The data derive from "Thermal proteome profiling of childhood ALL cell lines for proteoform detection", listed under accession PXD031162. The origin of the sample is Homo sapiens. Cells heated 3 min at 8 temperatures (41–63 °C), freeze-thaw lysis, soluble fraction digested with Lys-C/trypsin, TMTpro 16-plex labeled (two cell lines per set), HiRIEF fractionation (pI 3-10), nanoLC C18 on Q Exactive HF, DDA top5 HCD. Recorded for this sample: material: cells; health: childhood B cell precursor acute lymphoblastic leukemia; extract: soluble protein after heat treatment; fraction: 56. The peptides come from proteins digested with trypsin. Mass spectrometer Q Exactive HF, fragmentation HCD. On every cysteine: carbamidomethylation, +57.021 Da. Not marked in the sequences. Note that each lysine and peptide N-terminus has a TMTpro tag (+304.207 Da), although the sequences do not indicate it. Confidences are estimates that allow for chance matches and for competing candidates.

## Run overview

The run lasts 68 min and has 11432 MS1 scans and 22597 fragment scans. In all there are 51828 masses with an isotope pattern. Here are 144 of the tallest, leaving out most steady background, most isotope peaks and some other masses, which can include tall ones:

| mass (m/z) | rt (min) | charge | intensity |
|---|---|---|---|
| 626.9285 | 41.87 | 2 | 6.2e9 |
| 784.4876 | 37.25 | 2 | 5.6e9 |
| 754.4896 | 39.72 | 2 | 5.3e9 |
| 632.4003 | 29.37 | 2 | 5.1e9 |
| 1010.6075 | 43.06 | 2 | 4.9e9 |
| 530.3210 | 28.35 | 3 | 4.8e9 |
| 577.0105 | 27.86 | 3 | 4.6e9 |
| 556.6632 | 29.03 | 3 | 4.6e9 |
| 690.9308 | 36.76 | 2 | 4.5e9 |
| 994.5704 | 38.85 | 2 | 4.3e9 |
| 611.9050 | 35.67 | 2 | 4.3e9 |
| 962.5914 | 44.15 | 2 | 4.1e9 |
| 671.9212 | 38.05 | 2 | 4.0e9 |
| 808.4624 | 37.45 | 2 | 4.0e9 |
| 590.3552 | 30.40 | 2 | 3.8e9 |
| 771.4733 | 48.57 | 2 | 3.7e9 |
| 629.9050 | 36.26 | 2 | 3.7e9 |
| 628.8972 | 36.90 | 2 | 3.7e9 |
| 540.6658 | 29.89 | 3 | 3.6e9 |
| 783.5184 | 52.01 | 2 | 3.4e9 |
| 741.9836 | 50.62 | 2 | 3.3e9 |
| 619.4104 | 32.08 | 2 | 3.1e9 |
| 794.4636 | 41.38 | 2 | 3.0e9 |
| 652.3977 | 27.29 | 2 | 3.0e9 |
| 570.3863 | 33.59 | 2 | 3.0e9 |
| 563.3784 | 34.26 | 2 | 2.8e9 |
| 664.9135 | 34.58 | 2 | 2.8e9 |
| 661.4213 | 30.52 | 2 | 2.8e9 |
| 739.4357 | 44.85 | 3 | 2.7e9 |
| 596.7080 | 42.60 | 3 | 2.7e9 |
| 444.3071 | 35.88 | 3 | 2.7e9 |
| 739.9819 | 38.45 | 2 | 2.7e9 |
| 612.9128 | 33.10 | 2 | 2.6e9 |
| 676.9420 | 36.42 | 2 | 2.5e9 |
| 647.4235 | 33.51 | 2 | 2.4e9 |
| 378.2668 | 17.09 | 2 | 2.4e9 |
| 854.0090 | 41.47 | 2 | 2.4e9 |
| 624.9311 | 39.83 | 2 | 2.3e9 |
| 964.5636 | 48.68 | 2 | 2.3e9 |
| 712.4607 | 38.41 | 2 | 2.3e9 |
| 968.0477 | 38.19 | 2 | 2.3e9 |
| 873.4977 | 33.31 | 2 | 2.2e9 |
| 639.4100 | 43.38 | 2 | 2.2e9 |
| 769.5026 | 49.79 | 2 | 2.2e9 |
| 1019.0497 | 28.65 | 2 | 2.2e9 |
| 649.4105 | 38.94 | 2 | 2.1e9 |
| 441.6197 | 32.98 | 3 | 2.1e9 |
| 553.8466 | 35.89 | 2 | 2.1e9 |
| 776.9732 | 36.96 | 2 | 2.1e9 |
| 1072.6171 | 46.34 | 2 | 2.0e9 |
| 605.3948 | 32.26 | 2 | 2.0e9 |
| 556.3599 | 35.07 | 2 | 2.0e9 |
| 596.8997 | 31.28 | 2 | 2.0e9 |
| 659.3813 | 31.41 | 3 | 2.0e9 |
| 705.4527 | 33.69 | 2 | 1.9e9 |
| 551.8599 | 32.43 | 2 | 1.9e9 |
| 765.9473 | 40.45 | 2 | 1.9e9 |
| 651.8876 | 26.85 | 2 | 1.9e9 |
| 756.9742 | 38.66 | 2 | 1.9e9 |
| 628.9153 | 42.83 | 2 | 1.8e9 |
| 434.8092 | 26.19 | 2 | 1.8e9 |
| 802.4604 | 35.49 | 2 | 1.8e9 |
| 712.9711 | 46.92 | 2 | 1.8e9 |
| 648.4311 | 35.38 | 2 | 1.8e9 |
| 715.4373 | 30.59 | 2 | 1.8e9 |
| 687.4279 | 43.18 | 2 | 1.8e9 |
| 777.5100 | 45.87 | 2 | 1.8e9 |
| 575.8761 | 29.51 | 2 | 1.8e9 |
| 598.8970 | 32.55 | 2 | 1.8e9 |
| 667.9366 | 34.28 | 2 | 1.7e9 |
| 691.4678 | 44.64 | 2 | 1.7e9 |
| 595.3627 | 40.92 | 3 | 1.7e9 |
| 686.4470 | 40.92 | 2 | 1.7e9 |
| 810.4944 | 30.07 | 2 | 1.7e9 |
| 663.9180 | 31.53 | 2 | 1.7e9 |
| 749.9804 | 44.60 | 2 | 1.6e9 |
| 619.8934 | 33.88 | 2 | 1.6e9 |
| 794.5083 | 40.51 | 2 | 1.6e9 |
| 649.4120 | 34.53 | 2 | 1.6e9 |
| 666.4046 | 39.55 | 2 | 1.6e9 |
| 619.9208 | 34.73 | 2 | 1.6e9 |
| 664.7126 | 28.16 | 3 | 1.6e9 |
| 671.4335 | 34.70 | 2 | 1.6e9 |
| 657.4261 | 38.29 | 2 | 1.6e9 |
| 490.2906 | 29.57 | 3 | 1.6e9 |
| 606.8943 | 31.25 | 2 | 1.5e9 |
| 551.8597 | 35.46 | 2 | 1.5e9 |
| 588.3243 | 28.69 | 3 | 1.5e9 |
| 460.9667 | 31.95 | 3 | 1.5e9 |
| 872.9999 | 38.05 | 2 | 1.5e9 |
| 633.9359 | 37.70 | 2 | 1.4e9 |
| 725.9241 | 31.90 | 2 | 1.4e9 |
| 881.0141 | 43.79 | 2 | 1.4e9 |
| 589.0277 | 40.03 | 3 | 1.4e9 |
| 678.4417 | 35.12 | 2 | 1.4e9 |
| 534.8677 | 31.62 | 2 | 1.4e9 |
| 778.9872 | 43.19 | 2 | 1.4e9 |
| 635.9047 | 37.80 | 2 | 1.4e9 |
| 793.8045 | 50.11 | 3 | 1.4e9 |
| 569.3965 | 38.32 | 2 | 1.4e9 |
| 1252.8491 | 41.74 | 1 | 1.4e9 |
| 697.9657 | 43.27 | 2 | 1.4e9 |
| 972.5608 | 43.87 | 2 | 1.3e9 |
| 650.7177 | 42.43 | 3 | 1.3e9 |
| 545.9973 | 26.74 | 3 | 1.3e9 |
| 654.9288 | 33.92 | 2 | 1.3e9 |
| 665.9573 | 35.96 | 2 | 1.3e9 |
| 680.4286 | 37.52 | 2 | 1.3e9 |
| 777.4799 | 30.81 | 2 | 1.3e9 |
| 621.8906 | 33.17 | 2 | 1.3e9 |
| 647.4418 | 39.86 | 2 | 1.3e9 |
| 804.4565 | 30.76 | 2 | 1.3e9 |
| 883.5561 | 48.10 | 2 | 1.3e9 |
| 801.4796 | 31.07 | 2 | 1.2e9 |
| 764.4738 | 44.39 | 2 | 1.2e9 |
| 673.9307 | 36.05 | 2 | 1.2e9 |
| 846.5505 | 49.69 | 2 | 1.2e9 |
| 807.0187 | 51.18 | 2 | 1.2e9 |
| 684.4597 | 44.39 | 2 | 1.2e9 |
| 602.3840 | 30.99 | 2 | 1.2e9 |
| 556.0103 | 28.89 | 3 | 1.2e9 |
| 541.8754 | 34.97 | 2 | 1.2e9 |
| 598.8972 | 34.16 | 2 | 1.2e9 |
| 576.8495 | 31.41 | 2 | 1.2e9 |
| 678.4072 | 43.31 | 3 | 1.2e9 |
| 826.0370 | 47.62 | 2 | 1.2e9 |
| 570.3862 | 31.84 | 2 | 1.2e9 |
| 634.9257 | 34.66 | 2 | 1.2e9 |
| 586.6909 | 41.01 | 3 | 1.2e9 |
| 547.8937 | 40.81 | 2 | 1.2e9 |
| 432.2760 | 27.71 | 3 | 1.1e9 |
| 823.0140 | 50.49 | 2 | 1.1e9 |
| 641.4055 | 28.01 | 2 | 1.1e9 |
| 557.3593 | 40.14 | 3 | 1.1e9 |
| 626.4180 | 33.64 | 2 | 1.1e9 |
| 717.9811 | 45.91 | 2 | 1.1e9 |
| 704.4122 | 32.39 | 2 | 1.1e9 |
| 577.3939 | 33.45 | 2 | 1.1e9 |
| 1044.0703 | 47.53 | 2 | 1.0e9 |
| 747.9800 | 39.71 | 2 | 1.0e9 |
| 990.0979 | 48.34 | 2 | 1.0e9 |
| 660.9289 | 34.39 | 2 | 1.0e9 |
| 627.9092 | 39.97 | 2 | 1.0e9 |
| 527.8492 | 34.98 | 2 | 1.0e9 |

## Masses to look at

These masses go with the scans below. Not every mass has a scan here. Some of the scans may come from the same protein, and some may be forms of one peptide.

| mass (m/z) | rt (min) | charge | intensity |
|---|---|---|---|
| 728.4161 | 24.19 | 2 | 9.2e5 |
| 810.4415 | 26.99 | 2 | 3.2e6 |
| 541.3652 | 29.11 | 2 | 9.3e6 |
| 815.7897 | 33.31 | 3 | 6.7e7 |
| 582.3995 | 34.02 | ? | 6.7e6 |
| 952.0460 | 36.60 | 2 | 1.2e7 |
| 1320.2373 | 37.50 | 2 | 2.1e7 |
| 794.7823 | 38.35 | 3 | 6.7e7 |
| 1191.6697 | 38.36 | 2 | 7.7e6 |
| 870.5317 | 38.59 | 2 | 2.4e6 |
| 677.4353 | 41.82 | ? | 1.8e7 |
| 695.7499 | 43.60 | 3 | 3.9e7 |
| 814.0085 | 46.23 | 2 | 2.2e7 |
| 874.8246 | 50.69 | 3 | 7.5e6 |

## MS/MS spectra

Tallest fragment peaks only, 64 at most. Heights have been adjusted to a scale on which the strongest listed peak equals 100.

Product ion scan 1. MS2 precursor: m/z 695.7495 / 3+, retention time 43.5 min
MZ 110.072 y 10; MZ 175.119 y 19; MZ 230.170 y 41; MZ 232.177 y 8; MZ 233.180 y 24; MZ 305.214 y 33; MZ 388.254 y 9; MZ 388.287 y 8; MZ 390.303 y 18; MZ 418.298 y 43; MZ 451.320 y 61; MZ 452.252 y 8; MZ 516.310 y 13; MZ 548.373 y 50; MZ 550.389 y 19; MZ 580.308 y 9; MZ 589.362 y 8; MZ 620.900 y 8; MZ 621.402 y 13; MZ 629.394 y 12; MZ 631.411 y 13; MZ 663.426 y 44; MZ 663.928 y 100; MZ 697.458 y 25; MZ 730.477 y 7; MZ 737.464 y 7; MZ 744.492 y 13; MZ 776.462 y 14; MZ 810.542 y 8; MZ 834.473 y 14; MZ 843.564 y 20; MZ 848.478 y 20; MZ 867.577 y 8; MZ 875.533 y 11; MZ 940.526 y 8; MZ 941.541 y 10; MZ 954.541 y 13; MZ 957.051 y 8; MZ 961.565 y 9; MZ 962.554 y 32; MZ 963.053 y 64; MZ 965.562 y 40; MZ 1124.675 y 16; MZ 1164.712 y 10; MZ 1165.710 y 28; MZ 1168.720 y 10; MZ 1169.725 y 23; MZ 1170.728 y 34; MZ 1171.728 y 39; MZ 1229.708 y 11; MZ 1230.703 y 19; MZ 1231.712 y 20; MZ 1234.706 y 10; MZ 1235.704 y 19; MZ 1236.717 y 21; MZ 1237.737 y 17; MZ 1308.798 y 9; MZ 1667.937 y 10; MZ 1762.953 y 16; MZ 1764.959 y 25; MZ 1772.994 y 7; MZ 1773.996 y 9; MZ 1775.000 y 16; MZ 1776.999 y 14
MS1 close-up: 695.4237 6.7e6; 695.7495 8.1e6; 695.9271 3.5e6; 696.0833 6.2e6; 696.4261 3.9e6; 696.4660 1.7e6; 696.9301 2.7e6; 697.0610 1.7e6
Best match: IGNSTAIQELFKR 99%
From: Tubulin beta-4B chain (TUBB4B, P68371) (or a close relative)
Annotated peaks:
m/z 175.12: y1
m/z 305.21: whole tag
m/z 390.30: a1
m/z 418.30: b1
m/z 589.36: b3
m/z 737.46: y3-NH3
m/z 834.47: y12²⁺
m/z 848.48: b6
m/z 867.58: y4
m/z 961.57: b7
m/z 1124.68: y6
m/z 1308.80: y8
m/z 1667.94: y12

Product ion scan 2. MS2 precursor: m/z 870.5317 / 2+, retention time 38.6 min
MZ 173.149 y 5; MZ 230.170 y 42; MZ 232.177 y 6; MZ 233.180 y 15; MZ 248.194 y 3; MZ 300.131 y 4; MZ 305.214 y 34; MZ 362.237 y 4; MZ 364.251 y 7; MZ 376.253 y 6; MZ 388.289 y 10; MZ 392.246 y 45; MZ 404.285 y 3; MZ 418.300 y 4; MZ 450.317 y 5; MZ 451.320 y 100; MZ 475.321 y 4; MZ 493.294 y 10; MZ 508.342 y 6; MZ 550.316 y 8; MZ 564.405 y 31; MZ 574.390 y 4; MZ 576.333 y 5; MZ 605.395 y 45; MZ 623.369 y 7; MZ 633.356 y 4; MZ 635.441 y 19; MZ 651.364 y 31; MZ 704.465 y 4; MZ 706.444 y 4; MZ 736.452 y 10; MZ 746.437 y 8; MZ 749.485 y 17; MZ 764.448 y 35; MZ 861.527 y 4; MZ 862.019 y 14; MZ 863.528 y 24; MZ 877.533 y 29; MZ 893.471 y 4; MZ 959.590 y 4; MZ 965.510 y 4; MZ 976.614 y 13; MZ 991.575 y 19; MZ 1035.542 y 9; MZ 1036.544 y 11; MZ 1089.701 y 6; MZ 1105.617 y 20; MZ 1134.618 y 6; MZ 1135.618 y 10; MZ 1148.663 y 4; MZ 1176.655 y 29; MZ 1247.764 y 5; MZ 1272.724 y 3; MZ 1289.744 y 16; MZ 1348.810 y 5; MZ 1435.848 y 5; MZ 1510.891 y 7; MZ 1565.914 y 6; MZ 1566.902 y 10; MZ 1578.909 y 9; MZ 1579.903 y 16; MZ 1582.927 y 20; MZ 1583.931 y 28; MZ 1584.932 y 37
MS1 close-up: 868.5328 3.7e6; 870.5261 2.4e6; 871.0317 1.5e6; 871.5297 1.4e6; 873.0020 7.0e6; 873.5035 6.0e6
Best match: STGTLLNNAIK 99%
From: Alpha-2-macroglobulin (A2M, Q7SIH1, Bos taurus), a common contaminant
Annotated peaks:
m/z 300.13: internal NNA
m/z 305.21: whole tag
m/z 364.25: a1
m/z 392.25: b1
m/z 451.32: y1
m/z 493.29: b2
m/z 550.32: b3
m/z 564.41: y2
m/z 623.37: a4
m/z 633.36: b4-H2O
m/z 635.44: y3
m/z 651.36: b4
m/z 736.45: a5
m/z 746.44: b5-H2O
m/z 749.49: y4
m/z 764.45: b5
m/z 861.53: precursor-H2O²⁺
m/z 862.02: precursor-NH3²⁺
m/z 863.53: y5
m/z 877.53: b6
m/z 959.59: y6-NH3
m/z 976.61: y6
m/z 991.58: b7
m/z 1089.70: y7
m/z 1105.62: b8
m/z 1148.66: a9
m/z 1176.66: b9
m/z 1247.76: y9
m/z 1272.72: b10-NH3
m/z 1289.74: b10
m/z 1348.81: y10

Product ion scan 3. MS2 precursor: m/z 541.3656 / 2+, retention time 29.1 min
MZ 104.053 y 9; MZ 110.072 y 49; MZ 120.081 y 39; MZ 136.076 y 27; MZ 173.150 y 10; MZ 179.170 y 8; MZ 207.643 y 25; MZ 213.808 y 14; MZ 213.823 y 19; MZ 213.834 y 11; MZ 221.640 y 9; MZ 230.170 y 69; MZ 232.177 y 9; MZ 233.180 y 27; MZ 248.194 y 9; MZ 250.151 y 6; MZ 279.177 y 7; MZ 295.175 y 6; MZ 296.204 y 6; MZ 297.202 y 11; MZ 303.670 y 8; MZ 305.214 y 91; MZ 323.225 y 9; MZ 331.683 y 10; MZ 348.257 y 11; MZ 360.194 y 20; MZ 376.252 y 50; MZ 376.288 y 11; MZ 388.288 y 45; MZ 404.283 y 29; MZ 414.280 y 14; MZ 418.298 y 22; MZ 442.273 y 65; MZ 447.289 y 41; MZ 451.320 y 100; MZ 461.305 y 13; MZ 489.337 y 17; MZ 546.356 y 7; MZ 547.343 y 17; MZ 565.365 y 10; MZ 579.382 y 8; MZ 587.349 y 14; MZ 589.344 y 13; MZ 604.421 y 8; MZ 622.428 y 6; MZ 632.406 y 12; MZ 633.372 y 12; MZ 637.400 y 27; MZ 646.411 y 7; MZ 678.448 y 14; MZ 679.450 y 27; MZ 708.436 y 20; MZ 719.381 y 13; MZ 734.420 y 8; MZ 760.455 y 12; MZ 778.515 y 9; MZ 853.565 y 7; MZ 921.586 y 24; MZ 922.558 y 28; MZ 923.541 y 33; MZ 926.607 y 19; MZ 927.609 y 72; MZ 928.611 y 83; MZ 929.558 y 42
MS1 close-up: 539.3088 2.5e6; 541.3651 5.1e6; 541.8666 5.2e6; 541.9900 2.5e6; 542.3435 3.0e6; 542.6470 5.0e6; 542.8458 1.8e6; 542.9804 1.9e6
Best match: not identified

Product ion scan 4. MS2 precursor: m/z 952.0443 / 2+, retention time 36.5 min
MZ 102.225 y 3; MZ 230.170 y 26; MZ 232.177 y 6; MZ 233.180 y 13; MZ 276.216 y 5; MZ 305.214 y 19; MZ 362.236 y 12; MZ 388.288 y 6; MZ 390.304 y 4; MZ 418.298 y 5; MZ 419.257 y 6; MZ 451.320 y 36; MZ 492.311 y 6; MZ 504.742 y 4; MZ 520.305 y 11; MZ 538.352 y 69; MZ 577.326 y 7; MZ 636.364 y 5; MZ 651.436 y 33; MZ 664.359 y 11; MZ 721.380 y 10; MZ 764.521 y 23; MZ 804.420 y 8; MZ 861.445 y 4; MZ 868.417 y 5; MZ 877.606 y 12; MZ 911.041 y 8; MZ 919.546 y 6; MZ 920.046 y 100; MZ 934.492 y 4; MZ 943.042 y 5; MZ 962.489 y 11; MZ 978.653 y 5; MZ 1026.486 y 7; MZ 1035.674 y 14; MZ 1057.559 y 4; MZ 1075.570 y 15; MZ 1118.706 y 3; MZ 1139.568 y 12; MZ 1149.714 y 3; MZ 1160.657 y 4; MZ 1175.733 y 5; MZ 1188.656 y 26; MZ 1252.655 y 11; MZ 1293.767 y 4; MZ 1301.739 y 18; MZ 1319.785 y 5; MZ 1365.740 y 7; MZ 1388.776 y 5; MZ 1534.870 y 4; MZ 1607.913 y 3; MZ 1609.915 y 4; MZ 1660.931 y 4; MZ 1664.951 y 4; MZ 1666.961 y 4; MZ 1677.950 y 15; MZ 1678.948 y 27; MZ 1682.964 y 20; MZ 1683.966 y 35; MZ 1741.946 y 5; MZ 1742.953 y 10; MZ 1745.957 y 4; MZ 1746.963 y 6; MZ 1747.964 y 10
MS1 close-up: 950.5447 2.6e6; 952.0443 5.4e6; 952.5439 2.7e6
Best match: GGTGSGM[Oxidation]GTLLISK 50%; else GGTGSGM[Oxidation]GTLLLSK 50%
From: Tubulin beta-4B chain (TUBB4B, P68371) (or a close relative)
Annotated peaks (best match):
m/z 305.21: whole tag
m/z 362.24: b1
m/z 419.26: b2
m/z 451.32: y1
m/z 492.31: a3
m/z 520.31: b3
m/z 538.35: y2
m/z 577.33: b4
m/z 636.36: a5
m/z 651.44: y3
m/z 664.36: b5
m/z 721.38: b6
m/z 764.52: y4
m/z 804.42: b7-CH4SO
m/z 861.45: b8-CH4SO
m/z 868.42: b7
m/z 877.61: y5
m/z 920.05: precursor-CH4SO²⁺
m/z 943.04: precursor-H2O²⁺
m/z 962.49: b9-CH4SO
m/z 978.65: y6
m/z 1026.49: b9
m/z 1035.67: y7
m/z 1075.57: b10-CH4SO
m/z 1118.71: y8-CH4SO
m/z 1139.57: b10
m/z 1175.73: y9-CH4SO
m/z 1188.66: b11-CH4SO
m/z 1252.66: b11
m/z 1301.74: b12-CH4SO
m/z 1319.79: y11-CH4SO
m/z 1365.74: b12
m/z 1388.78: b13-CH4SO

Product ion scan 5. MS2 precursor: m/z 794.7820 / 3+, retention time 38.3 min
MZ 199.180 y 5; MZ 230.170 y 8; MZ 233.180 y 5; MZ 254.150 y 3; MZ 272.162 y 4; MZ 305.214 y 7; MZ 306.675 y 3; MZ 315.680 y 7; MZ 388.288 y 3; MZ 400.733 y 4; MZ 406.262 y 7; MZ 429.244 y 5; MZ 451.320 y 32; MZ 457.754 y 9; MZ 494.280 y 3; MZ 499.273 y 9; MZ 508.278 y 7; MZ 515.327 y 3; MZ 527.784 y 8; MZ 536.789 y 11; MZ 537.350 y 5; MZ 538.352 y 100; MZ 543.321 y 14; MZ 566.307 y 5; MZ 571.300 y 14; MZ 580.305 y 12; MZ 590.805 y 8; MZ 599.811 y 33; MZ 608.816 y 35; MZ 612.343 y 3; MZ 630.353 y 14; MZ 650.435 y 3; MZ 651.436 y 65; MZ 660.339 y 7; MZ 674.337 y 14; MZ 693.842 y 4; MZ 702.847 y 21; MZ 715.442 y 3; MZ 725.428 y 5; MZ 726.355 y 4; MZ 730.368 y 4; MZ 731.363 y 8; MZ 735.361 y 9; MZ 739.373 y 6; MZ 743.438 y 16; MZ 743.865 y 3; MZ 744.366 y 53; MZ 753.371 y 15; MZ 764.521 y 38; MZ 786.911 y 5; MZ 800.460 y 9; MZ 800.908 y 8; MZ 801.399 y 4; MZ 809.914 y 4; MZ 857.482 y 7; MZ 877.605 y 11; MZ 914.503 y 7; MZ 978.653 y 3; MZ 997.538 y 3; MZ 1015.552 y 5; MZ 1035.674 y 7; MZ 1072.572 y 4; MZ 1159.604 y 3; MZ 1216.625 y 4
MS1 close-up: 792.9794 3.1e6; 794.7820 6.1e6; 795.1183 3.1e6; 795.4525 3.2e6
Best match: THSLGGGTGSGMGTLLISK 50%; else THSLGGGTGSGMGTLLLSK 50%
From: Tubulin beta-4B chain (TUBB4B, P68371) (or a close relative)
Annotated peaks (best match):
m/z 272.16: b2²⁺
m/z 305.21: whole tag
m/z 306.68: b3-H2O²⁺
m/z 315.68: b3²⁺
m/z 400.73: b5²⁺
m/z 406.26: b1
m/z 429.24: b6²⁺
m/z 451.32: y1
m/z 457.75: b7²⁺
m/z 499.27: b8-H2O²⁺
m/z 508.28: b8²⁺
m/z 515.33: a2
m/z 527.78: b9-H2O²⁺
m/z 536.79: b9²⁺
m/z 538.35: y2
m/z 543.32: b2
m/z 571.30: b10-H2O²⁺
m/z 580.31: b10²⁺
m/z 599.81: b11-H2O²⁺
m/z 608.82: b11²⁺
m/z 612.34: b3-H2O
m/z 630.35: b3
m/z 651.44: y3
m/z 674.34: b12²⁺
m/z 693.84: b13-H2O²⁺
m/z 702.85: b13²⁺
m/z 715.44: a4
m/z 725.43: b4-H2O
m/z 743.44: b4
m/z 744.37: b14-H2O²⁺
m/z 753.37: b14²⁺
m/z 764.52: y4
m/z 800.46: b5
m/z 800.91: b15-H2O²⁺
m/z 809.91: b15²⁺
m/z 857.48: b6
m/z 877.61: y5
m/z 914.50: b7
m/z 978.65: y6
m/z 997.54: b8-H2O
m/z 1015.55: b8
m/z 1035.67: y7
m/z 1072.57: b9
m/z 1159.60: b10
m/z 1216.63: b11

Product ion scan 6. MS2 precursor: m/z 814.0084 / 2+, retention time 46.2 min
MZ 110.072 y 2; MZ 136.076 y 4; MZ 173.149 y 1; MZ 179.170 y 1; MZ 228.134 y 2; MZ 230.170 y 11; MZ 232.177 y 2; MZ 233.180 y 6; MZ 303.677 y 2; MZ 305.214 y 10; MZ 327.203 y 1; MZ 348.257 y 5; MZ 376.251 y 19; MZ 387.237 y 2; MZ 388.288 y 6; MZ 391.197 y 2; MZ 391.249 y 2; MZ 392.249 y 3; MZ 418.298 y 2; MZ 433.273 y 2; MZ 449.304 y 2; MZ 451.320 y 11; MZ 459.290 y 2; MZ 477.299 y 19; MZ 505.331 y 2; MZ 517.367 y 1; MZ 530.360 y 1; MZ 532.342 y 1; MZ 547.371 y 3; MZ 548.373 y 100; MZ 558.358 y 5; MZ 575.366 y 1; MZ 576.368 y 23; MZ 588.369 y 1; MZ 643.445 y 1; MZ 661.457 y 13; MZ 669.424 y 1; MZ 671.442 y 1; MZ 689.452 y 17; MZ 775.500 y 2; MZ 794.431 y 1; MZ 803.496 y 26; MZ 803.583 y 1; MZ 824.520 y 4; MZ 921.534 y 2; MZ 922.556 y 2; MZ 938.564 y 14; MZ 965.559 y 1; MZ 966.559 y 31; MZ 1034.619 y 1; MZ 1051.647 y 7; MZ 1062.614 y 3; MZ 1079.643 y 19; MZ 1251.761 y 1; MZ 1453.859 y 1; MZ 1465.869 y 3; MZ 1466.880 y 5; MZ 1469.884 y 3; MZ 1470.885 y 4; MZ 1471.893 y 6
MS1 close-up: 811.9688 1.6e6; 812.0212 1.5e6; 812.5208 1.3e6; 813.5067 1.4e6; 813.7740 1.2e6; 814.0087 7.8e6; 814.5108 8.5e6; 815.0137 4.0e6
Best match: ATVLNYLPK 99%
From: Alpha-2-macroglobulin (A2M, Q7SIH1, Bos taurus) (or a close relative), a common contaminant
Annotated peaks:
m/z 136.08: imm. Y
m/z 228.13: internal LN
m/z 305.21: whole tag
m/z 327.20: internal VLN
m/z 348.26: a1
m/z 376.25: b1
m/z 391.20: internal LNY
m/z 449.30: a2
m/z 451.32: y1
m/z 459.29: b2-H2O
m/z 477.30: b2
m/z 530.36: y2-H2O
m/z 548.37: y2
m/z 558.36: b3-H2O
m/z 576.37: b3
m/z 643.45: y3-H2O
m/z 661.46: y3
m/z 671.44: b4-H2O
m/z 689.45: b4
m/z 775.50: a5
m/z 803.50: b5
m/z 824.52: y4
m/z 921.53: y5-NH3
m/z 938.56: y5
m/z 966.56: b6
m/z 1034.62: y6-NH3
m/z 1051.65: y6
m/z 1062.61: b7-NH3
m/z 1079.64: b7
m/z 1251.76: y8

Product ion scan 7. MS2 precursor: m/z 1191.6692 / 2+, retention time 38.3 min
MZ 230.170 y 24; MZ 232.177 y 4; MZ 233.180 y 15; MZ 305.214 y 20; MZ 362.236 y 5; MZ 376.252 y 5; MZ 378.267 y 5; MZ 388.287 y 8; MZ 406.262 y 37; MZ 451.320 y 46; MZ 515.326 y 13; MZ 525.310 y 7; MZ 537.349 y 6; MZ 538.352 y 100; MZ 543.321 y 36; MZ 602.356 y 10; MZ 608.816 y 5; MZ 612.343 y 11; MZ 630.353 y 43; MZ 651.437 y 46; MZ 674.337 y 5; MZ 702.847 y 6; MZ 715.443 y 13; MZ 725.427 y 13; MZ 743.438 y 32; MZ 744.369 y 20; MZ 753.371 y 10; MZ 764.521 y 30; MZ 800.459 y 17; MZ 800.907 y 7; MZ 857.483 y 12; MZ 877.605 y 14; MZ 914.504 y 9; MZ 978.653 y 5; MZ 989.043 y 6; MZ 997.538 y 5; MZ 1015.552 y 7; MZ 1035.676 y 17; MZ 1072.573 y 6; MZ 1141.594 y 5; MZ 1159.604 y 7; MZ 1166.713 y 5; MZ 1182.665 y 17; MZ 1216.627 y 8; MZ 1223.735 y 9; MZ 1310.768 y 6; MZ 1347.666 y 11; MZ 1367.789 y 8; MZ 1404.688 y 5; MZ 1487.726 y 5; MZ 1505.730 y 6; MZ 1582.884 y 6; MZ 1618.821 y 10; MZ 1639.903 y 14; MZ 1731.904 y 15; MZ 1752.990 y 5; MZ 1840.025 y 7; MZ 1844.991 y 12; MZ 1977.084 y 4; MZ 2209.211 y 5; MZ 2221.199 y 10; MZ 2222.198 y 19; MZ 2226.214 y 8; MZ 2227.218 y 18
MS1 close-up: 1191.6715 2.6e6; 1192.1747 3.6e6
Best match: THSLGGGTGSGMGTLLISK 50%; else THSLGGGTGSGMGTLLLSK 50%
From: Tubulin beta-4B chain (TUBB4B, P68371) (or a close relative)
Annotated peaks (best match):
m/z 305.21: whole tag
m/z 378.27: a1
m/z 406.26: b1
m/z 451.32: y1
m/z 515.33: a2
m/z 525.31: b2-H2O
m/z 538.35: y2
m/z 543.32: b2
m/z 602.36: a3
m/z 608.82: b11²⁺
m/z 612.34: b3-H2O
m/z 630.35: b3
m/z 651.44: y3
m/z 674.34: b12²⁺
m/z 702.85: b13²⁺
m/z 715.44: a4
m/z 725.43: b4-H2O
m/z 743.44: b4
m/z 744.37: b14-H2O²⁺
m/z 753.37: b14²⁺
m/z 764.52: y4
m/z 800.46: b5
m/z 800.91: b15-H2O²⁺
m/z 857.48: b6
m/z 877.61: y5
m/z 914.50: b7
m/z 978.65: y6
m/z 989.04: y18²⁺
m/z 997.54: b8-H2O
m/z 1015.55: b8
m/z 1035.68: y7
m/z 1072.57: b9
m/z 1141.59: b10-H2O
m/z 1159.60: b10
m/z 1166.71: y8
m/z 1182.67: precursor-H2O²⁺
m/z 1216.63: b11
m/z 1223.74: y9
m/z 1310.77: y10
m/z 1347.67: b12
m/z 1367.79: y11
m/z 1404.69: b13
m/z 1487.73: b14-H2O
m/z 1505.73: b14
m/z 1582.88: y14
m/z 1618.82: b15
m/z 1639.90: y15
m/z 1731.90: b16
m/z 1752.99: y16
m/z 1840.03: y17
m/z 1844.99: b17
m/z 1977.08: y18

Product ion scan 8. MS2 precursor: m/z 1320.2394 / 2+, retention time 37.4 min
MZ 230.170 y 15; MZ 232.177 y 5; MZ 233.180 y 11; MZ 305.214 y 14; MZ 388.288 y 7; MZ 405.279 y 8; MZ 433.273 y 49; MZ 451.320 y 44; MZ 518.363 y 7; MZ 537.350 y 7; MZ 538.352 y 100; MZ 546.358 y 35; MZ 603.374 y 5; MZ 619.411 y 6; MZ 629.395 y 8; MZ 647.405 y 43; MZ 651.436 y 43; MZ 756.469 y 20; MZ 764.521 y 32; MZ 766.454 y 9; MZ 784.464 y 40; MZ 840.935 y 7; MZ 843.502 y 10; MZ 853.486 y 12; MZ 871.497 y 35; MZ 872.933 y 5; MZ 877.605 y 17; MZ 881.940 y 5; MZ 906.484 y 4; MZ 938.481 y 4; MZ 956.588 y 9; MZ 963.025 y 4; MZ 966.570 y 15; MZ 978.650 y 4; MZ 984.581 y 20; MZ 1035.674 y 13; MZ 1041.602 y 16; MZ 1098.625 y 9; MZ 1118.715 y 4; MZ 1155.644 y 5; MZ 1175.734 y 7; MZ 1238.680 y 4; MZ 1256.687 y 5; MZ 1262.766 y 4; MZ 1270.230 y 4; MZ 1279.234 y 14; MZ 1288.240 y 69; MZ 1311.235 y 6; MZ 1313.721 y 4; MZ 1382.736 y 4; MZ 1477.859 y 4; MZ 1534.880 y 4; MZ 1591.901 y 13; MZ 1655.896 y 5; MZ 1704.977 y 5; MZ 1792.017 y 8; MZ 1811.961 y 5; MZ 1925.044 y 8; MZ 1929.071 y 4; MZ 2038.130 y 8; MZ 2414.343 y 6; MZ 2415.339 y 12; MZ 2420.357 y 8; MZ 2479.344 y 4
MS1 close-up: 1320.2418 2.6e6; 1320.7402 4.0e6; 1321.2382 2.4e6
Best match: QLTHSLGGGTGSGM[Oxidation]GTLLISK 50%; else QLTHSLGGGTGSGM[Oxidation]GTLLLSK 50%
From: Tubulin beta-4B chain (TUBB4B, P68371) (or a close relative)
Annotated peaks (best match):
m/z 305.21: whole tag
m/z 405.28: a1
m/z 433.27: b1
m/z 451.32: y1
m/z 518.36: a2
m/z 538.35: y2
m/z 546.36: b2
m/z 619.41: a3
m/z 629.40: b3-H2O
m/z 647.41: b3
m/z 651.44: y3
m/z 756.47: a4
m/z 764.52: y4
m/z 766.45: b4-H2O
m/z 784.46: b4
m/z 843.50: a5
m/z 853.49: b5-H2O
m/z 871.50: b5
m/z 872.93: b16-H2O²⁺
m/z 877.61: y5
m/z 881.94: b16²⁺
m/z 938.48: b17²⁺
m/z 956.59: a6
m/z 966.57: b6-H2O
m/z 978.65: y6
m/z 984.58: b6
m/z 1035.67: y7
m/z 1041.60: b7
m/z 1098.63: b8
m/z 1118.72: y8-CH4SO
m/z 1155.64: b9
m/z 1175.73: y9-CH4SO
m/z 1238.68: b10-H2O
m/z 1256.69: b10
m/z 1262.77: y10-CH4SO
m/z 1288.24: precursor-CH4SO²⁺
m/z 1311.24: precursor-H2O²⁺
m/z 1313.72: b11
m/z 1382.74: b12-H2O
m/z 1477.86: y13-CH4SO
m/z 1534.88: y14-CH4SO
m/z 1591.90: y15-CH4SO
m/z 1655.90: y15
m/z 1704.98: y16-CH4SO
m/z 1792.02: y17-CH4SO
m/z 1811.96: b17-CH4SO
m/z 1925.04: b18-CH4SO
m/z 1929.07: y18-CH4SO
m/z 2038.13: b19-CH4SO

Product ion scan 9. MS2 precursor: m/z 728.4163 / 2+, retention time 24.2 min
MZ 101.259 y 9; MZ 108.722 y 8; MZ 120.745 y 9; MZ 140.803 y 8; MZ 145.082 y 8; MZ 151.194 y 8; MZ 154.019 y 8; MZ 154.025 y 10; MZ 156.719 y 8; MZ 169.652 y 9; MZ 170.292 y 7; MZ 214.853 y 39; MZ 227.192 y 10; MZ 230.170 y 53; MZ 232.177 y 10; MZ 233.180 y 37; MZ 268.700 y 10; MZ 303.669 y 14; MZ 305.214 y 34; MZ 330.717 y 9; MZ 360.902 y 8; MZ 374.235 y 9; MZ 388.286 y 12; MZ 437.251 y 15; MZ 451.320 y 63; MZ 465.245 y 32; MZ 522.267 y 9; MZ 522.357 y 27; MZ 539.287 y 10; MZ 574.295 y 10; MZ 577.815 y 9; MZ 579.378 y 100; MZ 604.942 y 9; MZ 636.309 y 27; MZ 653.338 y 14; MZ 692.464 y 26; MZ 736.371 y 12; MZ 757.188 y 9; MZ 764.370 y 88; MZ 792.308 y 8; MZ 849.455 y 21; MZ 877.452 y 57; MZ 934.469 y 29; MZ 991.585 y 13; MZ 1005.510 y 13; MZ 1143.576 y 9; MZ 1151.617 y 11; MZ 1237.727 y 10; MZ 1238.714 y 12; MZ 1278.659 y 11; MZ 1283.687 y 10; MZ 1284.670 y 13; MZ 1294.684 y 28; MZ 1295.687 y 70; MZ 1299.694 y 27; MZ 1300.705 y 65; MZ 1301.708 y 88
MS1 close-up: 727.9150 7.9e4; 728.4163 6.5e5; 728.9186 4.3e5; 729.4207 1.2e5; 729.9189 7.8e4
Best match: CGNQIGAK 99%
From: Tubulin beta-4B chain (TUBB4B, P68371) (or a close relative)
Annotated peaks:
m/z 305.21: whole tag
m/z 437.25: a1
m/z 451.32: y1
m/z 465.25: b1
m/z 522.27: b2
m/z 522.36: y2
m/z 579.38: y3
m/z 636.31: b3
m/z 692.46: y4
m/z 736.37: a4
m/z 764.37: b4
m/z 849.46: a5
m/z 877.45: b5
m/z 934.47: b6
m/z 991.59: y7
m/z 1005.51: b7

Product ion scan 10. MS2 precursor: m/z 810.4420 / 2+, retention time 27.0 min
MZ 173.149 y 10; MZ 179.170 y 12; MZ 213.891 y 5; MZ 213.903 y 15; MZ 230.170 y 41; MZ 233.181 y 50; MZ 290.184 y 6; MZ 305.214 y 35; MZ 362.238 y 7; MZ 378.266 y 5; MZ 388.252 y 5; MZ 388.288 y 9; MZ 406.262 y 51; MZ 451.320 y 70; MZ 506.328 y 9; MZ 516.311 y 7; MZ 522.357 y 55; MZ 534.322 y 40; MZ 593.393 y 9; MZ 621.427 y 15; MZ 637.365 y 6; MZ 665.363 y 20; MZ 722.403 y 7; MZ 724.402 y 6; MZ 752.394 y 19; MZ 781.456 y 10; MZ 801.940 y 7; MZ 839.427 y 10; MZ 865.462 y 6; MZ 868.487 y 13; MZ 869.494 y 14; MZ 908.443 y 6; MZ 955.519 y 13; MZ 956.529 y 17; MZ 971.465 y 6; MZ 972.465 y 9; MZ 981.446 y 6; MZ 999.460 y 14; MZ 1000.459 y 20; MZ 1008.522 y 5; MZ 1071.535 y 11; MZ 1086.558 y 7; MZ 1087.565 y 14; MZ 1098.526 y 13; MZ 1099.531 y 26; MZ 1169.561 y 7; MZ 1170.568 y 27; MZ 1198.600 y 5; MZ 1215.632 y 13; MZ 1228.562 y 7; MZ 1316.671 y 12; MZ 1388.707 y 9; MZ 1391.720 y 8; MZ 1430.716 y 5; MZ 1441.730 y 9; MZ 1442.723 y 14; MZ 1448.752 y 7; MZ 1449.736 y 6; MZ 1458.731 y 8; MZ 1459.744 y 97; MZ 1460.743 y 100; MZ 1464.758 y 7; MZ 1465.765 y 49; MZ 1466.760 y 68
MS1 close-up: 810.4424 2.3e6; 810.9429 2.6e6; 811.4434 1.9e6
Best match: TQMSSCVAK 99%
From: Cytoskeleton-associated protein 5 (CKAP5, Q14008)
Annotated peaks:
m/z 305.21: whole tag
m/z 378.27: a1
m/z 406.26: b1
m/z 451.32: y1
m/z 506.33: a2
m/z 516.31: b2-H2O
m/z 522.36: y2
m/z 534.32: b2
m/z 621.43: y3
m/z 637.37: a3
m/z 665.36: b3
m/z 724.40: a4
m/z 752.39: b4
m/z 781.46: y4
m/z 839.43: b5
m/z 868.49: y5
m/z 869.49: y5 M+1
m/z 955.52: y6
m/z 971.47: a6
m/z 981.45: b6-H2O
m/z 999.46: b6
m/z 1086.56: y7
m/z 1098.53: b7
m/z 1169.56: b8

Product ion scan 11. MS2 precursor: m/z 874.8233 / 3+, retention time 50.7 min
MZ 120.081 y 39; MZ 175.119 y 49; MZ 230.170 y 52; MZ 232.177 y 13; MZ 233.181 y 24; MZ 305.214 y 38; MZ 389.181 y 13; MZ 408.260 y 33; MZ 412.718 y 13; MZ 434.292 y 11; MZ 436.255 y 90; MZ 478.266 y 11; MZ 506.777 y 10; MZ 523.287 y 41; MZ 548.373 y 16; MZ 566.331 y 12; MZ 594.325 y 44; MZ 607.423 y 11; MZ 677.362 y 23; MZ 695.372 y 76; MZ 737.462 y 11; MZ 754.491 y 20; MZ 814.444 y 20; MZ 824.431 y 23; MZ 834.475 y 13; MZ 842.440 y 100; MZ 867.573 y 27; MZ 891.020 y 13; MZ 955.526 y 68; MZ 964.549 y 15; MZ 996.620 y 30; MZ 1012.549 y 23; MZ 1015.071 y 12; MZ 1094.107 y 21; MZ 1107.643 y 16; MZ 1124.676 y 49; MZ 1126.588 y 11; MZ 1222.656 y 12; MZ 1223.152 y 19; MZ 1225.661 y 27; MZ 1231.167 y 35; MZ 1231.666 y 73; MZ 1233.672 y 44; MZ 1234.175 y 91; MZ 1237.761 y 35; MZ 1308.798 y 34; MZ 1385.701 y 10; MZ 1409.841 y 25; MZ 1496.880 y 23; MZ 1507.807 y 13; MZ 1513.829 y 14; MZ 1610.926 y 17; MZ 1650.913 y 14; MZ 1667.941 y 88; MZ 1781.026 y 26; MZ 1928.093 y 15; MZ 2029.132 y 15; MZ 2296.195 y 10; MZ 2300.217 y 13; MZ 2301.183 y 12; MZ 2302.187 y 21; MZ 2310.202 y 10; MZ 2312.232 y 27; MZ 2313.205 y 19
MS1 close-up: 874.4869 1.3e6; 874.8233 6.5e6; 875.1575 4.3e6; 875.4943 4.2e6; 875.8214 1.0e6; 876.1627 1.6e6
Relative to scan 1, this peptide measures about 537.22 Da heavier. The peaks in common include that scan's y1, y4, y6, y8, y12 and y12²⁺. Moved by the same mass: that scan's b1 to 955.53 (b6 here), b3 to 1126.59 (b8 here), b6 to 1385.70 (b11 here).
Best match: MSATFIGNSTAIQELFKR 98%
From: Tubulin beta-4B chain (TUBB4B, P68371) (or a close relative)
Annotated peaks:
m/z 120.08: imm. F
m/z 175.12: y1
m/z 305.21: whole tag
m/z 408.26: a1
m/z 434.29: y4²⁺
m/z 436.26: b1
m/z 523.29: b2
m/z 566.33: a3
m/z 594.33: b3
m/z 607.42: y2
m/z 677.36: b4-H2O
m/z 695.37: b4
m/z 737.46: y3-NH3
m/z 754.49: y3
m/z 814.44: a5
m/z 824.43: b5-H2O
m/z 834.48: y12²⁺
m/z 842.44: b5
m/z 867.57: y4
m/z 891.02: y13²⁺
m/z 955.53: b6
m/z 964.55: y14²⁺
m/z 996.62: y5
m/z 1012.55: b7
m/z 1015.07: y15²⁺
m/z 1094.11: y17²⁺
m/z 1107.64: y6-NH3
m/z 1124.68: y6
m/z 1126.59: b8
m/z 1237.76: y7
m/z 1308.80: y8
m/z 1385.70: b11
m/z 1409.84: y9
m/z 1496.88: y10
m/z 1610.93: y11
m/z 1650.91: y12-NH3
m/z 1667.94: y12
m/z 1781.03: y13
m/z 1928.09: y14
m/z 2029.13: y15

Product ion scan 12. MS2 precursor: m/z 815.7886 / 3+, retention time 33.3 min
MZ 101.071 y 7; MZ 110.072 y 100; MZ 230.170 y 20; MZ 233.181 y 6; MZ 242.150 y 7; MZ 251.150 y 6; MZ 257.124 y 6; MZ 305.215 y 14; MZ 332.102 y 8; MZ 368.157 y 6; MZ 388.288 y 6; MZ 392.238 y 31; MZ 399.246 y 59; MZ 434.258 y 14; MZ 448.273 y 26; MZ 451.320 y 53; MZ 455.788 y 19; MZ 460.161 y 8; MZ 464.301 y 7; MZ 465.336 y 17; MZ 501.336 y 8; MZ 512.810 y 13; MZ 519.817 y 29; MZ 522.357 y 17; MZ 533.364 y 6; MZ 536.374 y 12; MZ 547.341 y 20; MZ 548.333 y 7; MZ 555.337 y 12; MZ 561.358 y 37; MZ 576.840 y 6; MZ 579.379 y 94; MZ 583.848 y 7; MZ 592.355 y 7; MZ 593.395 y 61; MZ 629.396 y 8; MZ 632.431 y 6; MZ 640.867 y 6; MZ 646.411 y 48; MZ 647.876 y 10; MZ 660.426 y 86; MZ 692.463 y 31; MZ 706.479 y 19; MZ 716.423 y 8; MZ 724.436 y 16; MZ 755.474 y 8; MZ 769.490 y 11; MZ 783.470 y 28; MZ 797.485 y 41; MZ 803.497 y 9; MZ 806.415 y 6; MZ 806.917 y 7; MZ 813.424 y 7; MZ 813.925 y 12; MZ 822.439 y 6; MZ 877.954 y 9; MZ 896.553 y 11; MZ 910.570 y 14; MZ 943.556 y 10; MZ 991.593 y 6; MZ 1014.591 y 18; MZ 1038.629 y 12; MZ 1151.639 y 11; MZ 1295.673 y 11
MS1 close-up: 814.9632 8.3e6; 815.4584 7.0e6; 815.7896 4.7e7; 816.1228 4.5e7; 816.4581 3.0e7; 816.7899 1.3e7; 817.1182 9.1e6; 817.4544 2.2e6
Best match: E[Methyl]IVHIQAGQCGNQIGAK 45%; else E[Methyl]IVHLQAGQCGNQIGAK 45%
From: Tubulin beta-4B chain (TUBB4B, P68371) (or a close relative)
Annotated peaks (best match):
m/z 101.07: imm. Q
m/z 110.07: imm. H
m/z 242.15: internal IQ
m/z 251.15: internal HI
m/z 257.12: internal QAG
m/z 305.22: whole tag
m/z 332.10: internal CGN
m/z 399.25: b4²⁺
m/z 448.27: b1
m/z 451.32: y1
m/z 455.79: b5²⁺
m/z 460.16: internal QCGN
m/z 519.82: b6²⁺
m/z 522.36: y2
m/z 533.36: a2
m/z 555.34: b7²⁺
m/z 561.36: b2
m/z 579.38: y3
m/z 583.85: b8²⁺
m/z 632.43: a3
m/z 647.88: b9²⁺
m/z 660.43: b3
m/z 692.46: y4
m/z 769.49: a4
m/z 797.49: b4
m/z 803.50: y5-NH3
m/z 813.42: b12²⁺
m/z 813.93: b12²⁺ M+1
m/z 910.57: b5
m/z 991.59: y7
m/z 1038.63: b6

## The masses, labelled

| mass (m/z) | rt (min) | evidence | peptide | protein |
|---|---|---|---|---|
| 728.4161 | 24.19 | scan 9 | CGNQIGAK | TUBB4B (or a close relative) |
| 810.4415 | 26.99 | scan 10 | TQMSSCVAK | CKAP5 |
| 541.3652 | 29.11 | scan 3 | no label | - |
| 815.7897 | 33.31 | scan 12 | E[Methyl]IVHIQAGQCGNQIGAK (I or L uncertain) | TUBB4B (or a close relative) |
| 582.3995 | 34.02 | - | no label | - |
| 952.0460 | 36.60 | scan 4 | GGTGSGM[Oxidation]GTLLISK (I or L uncertain) | TUBB4B (or a close relative) |
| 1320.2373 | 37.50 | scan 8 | QLTHSLGGGTGSGM[Oxidation]GTLLISK (I or L uncertain) | TUBB4B (or a close relative) |
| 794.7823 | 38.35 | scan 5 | THSLGGGTGSGMGTLLISK (I or L uncertain) | TUBB4B (or a close relative) |
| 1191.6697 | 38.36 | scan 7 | THSLGGGTGSGMGTLLISK (I or L uncertain) | TUBB4B (or a close relative) |
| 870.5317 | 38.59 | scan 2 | STGTLLNNAIK | A2M of Bos taurus, a contaminant |
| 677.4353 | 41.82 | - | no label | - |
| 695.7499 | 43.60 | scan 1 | IGNSTAIQELFKR | TUBB4B (or a close relative) |
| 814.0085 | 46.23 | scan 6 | ATVLNYLPK | A2M of Bos taurus (or a close relative), a contaminant |
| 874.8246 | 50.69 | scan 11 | MSATFIGNSTAIQELFKR | TUBB4B (or a close relative) |

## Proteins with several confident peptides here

- Scans 1, 4, 5, 7, 8, 9, 11 and 12: 7 peptides of Tubulin beta-4B chain (TUBB4B, P68371). These scans cover residues 3-19, 134-154 and 363-380 of its 445 residues. Each could also come from a close relative.
- Scans 2 and 6: 2 peptides of Alpha-2-macroglobulin (A2M, Q7SIH1, Bos taurus), a common contaminant. These scans cover residues 814-822 and 1119-1129 of its 1510 residues. 1 of the peptides could also come from a close relative.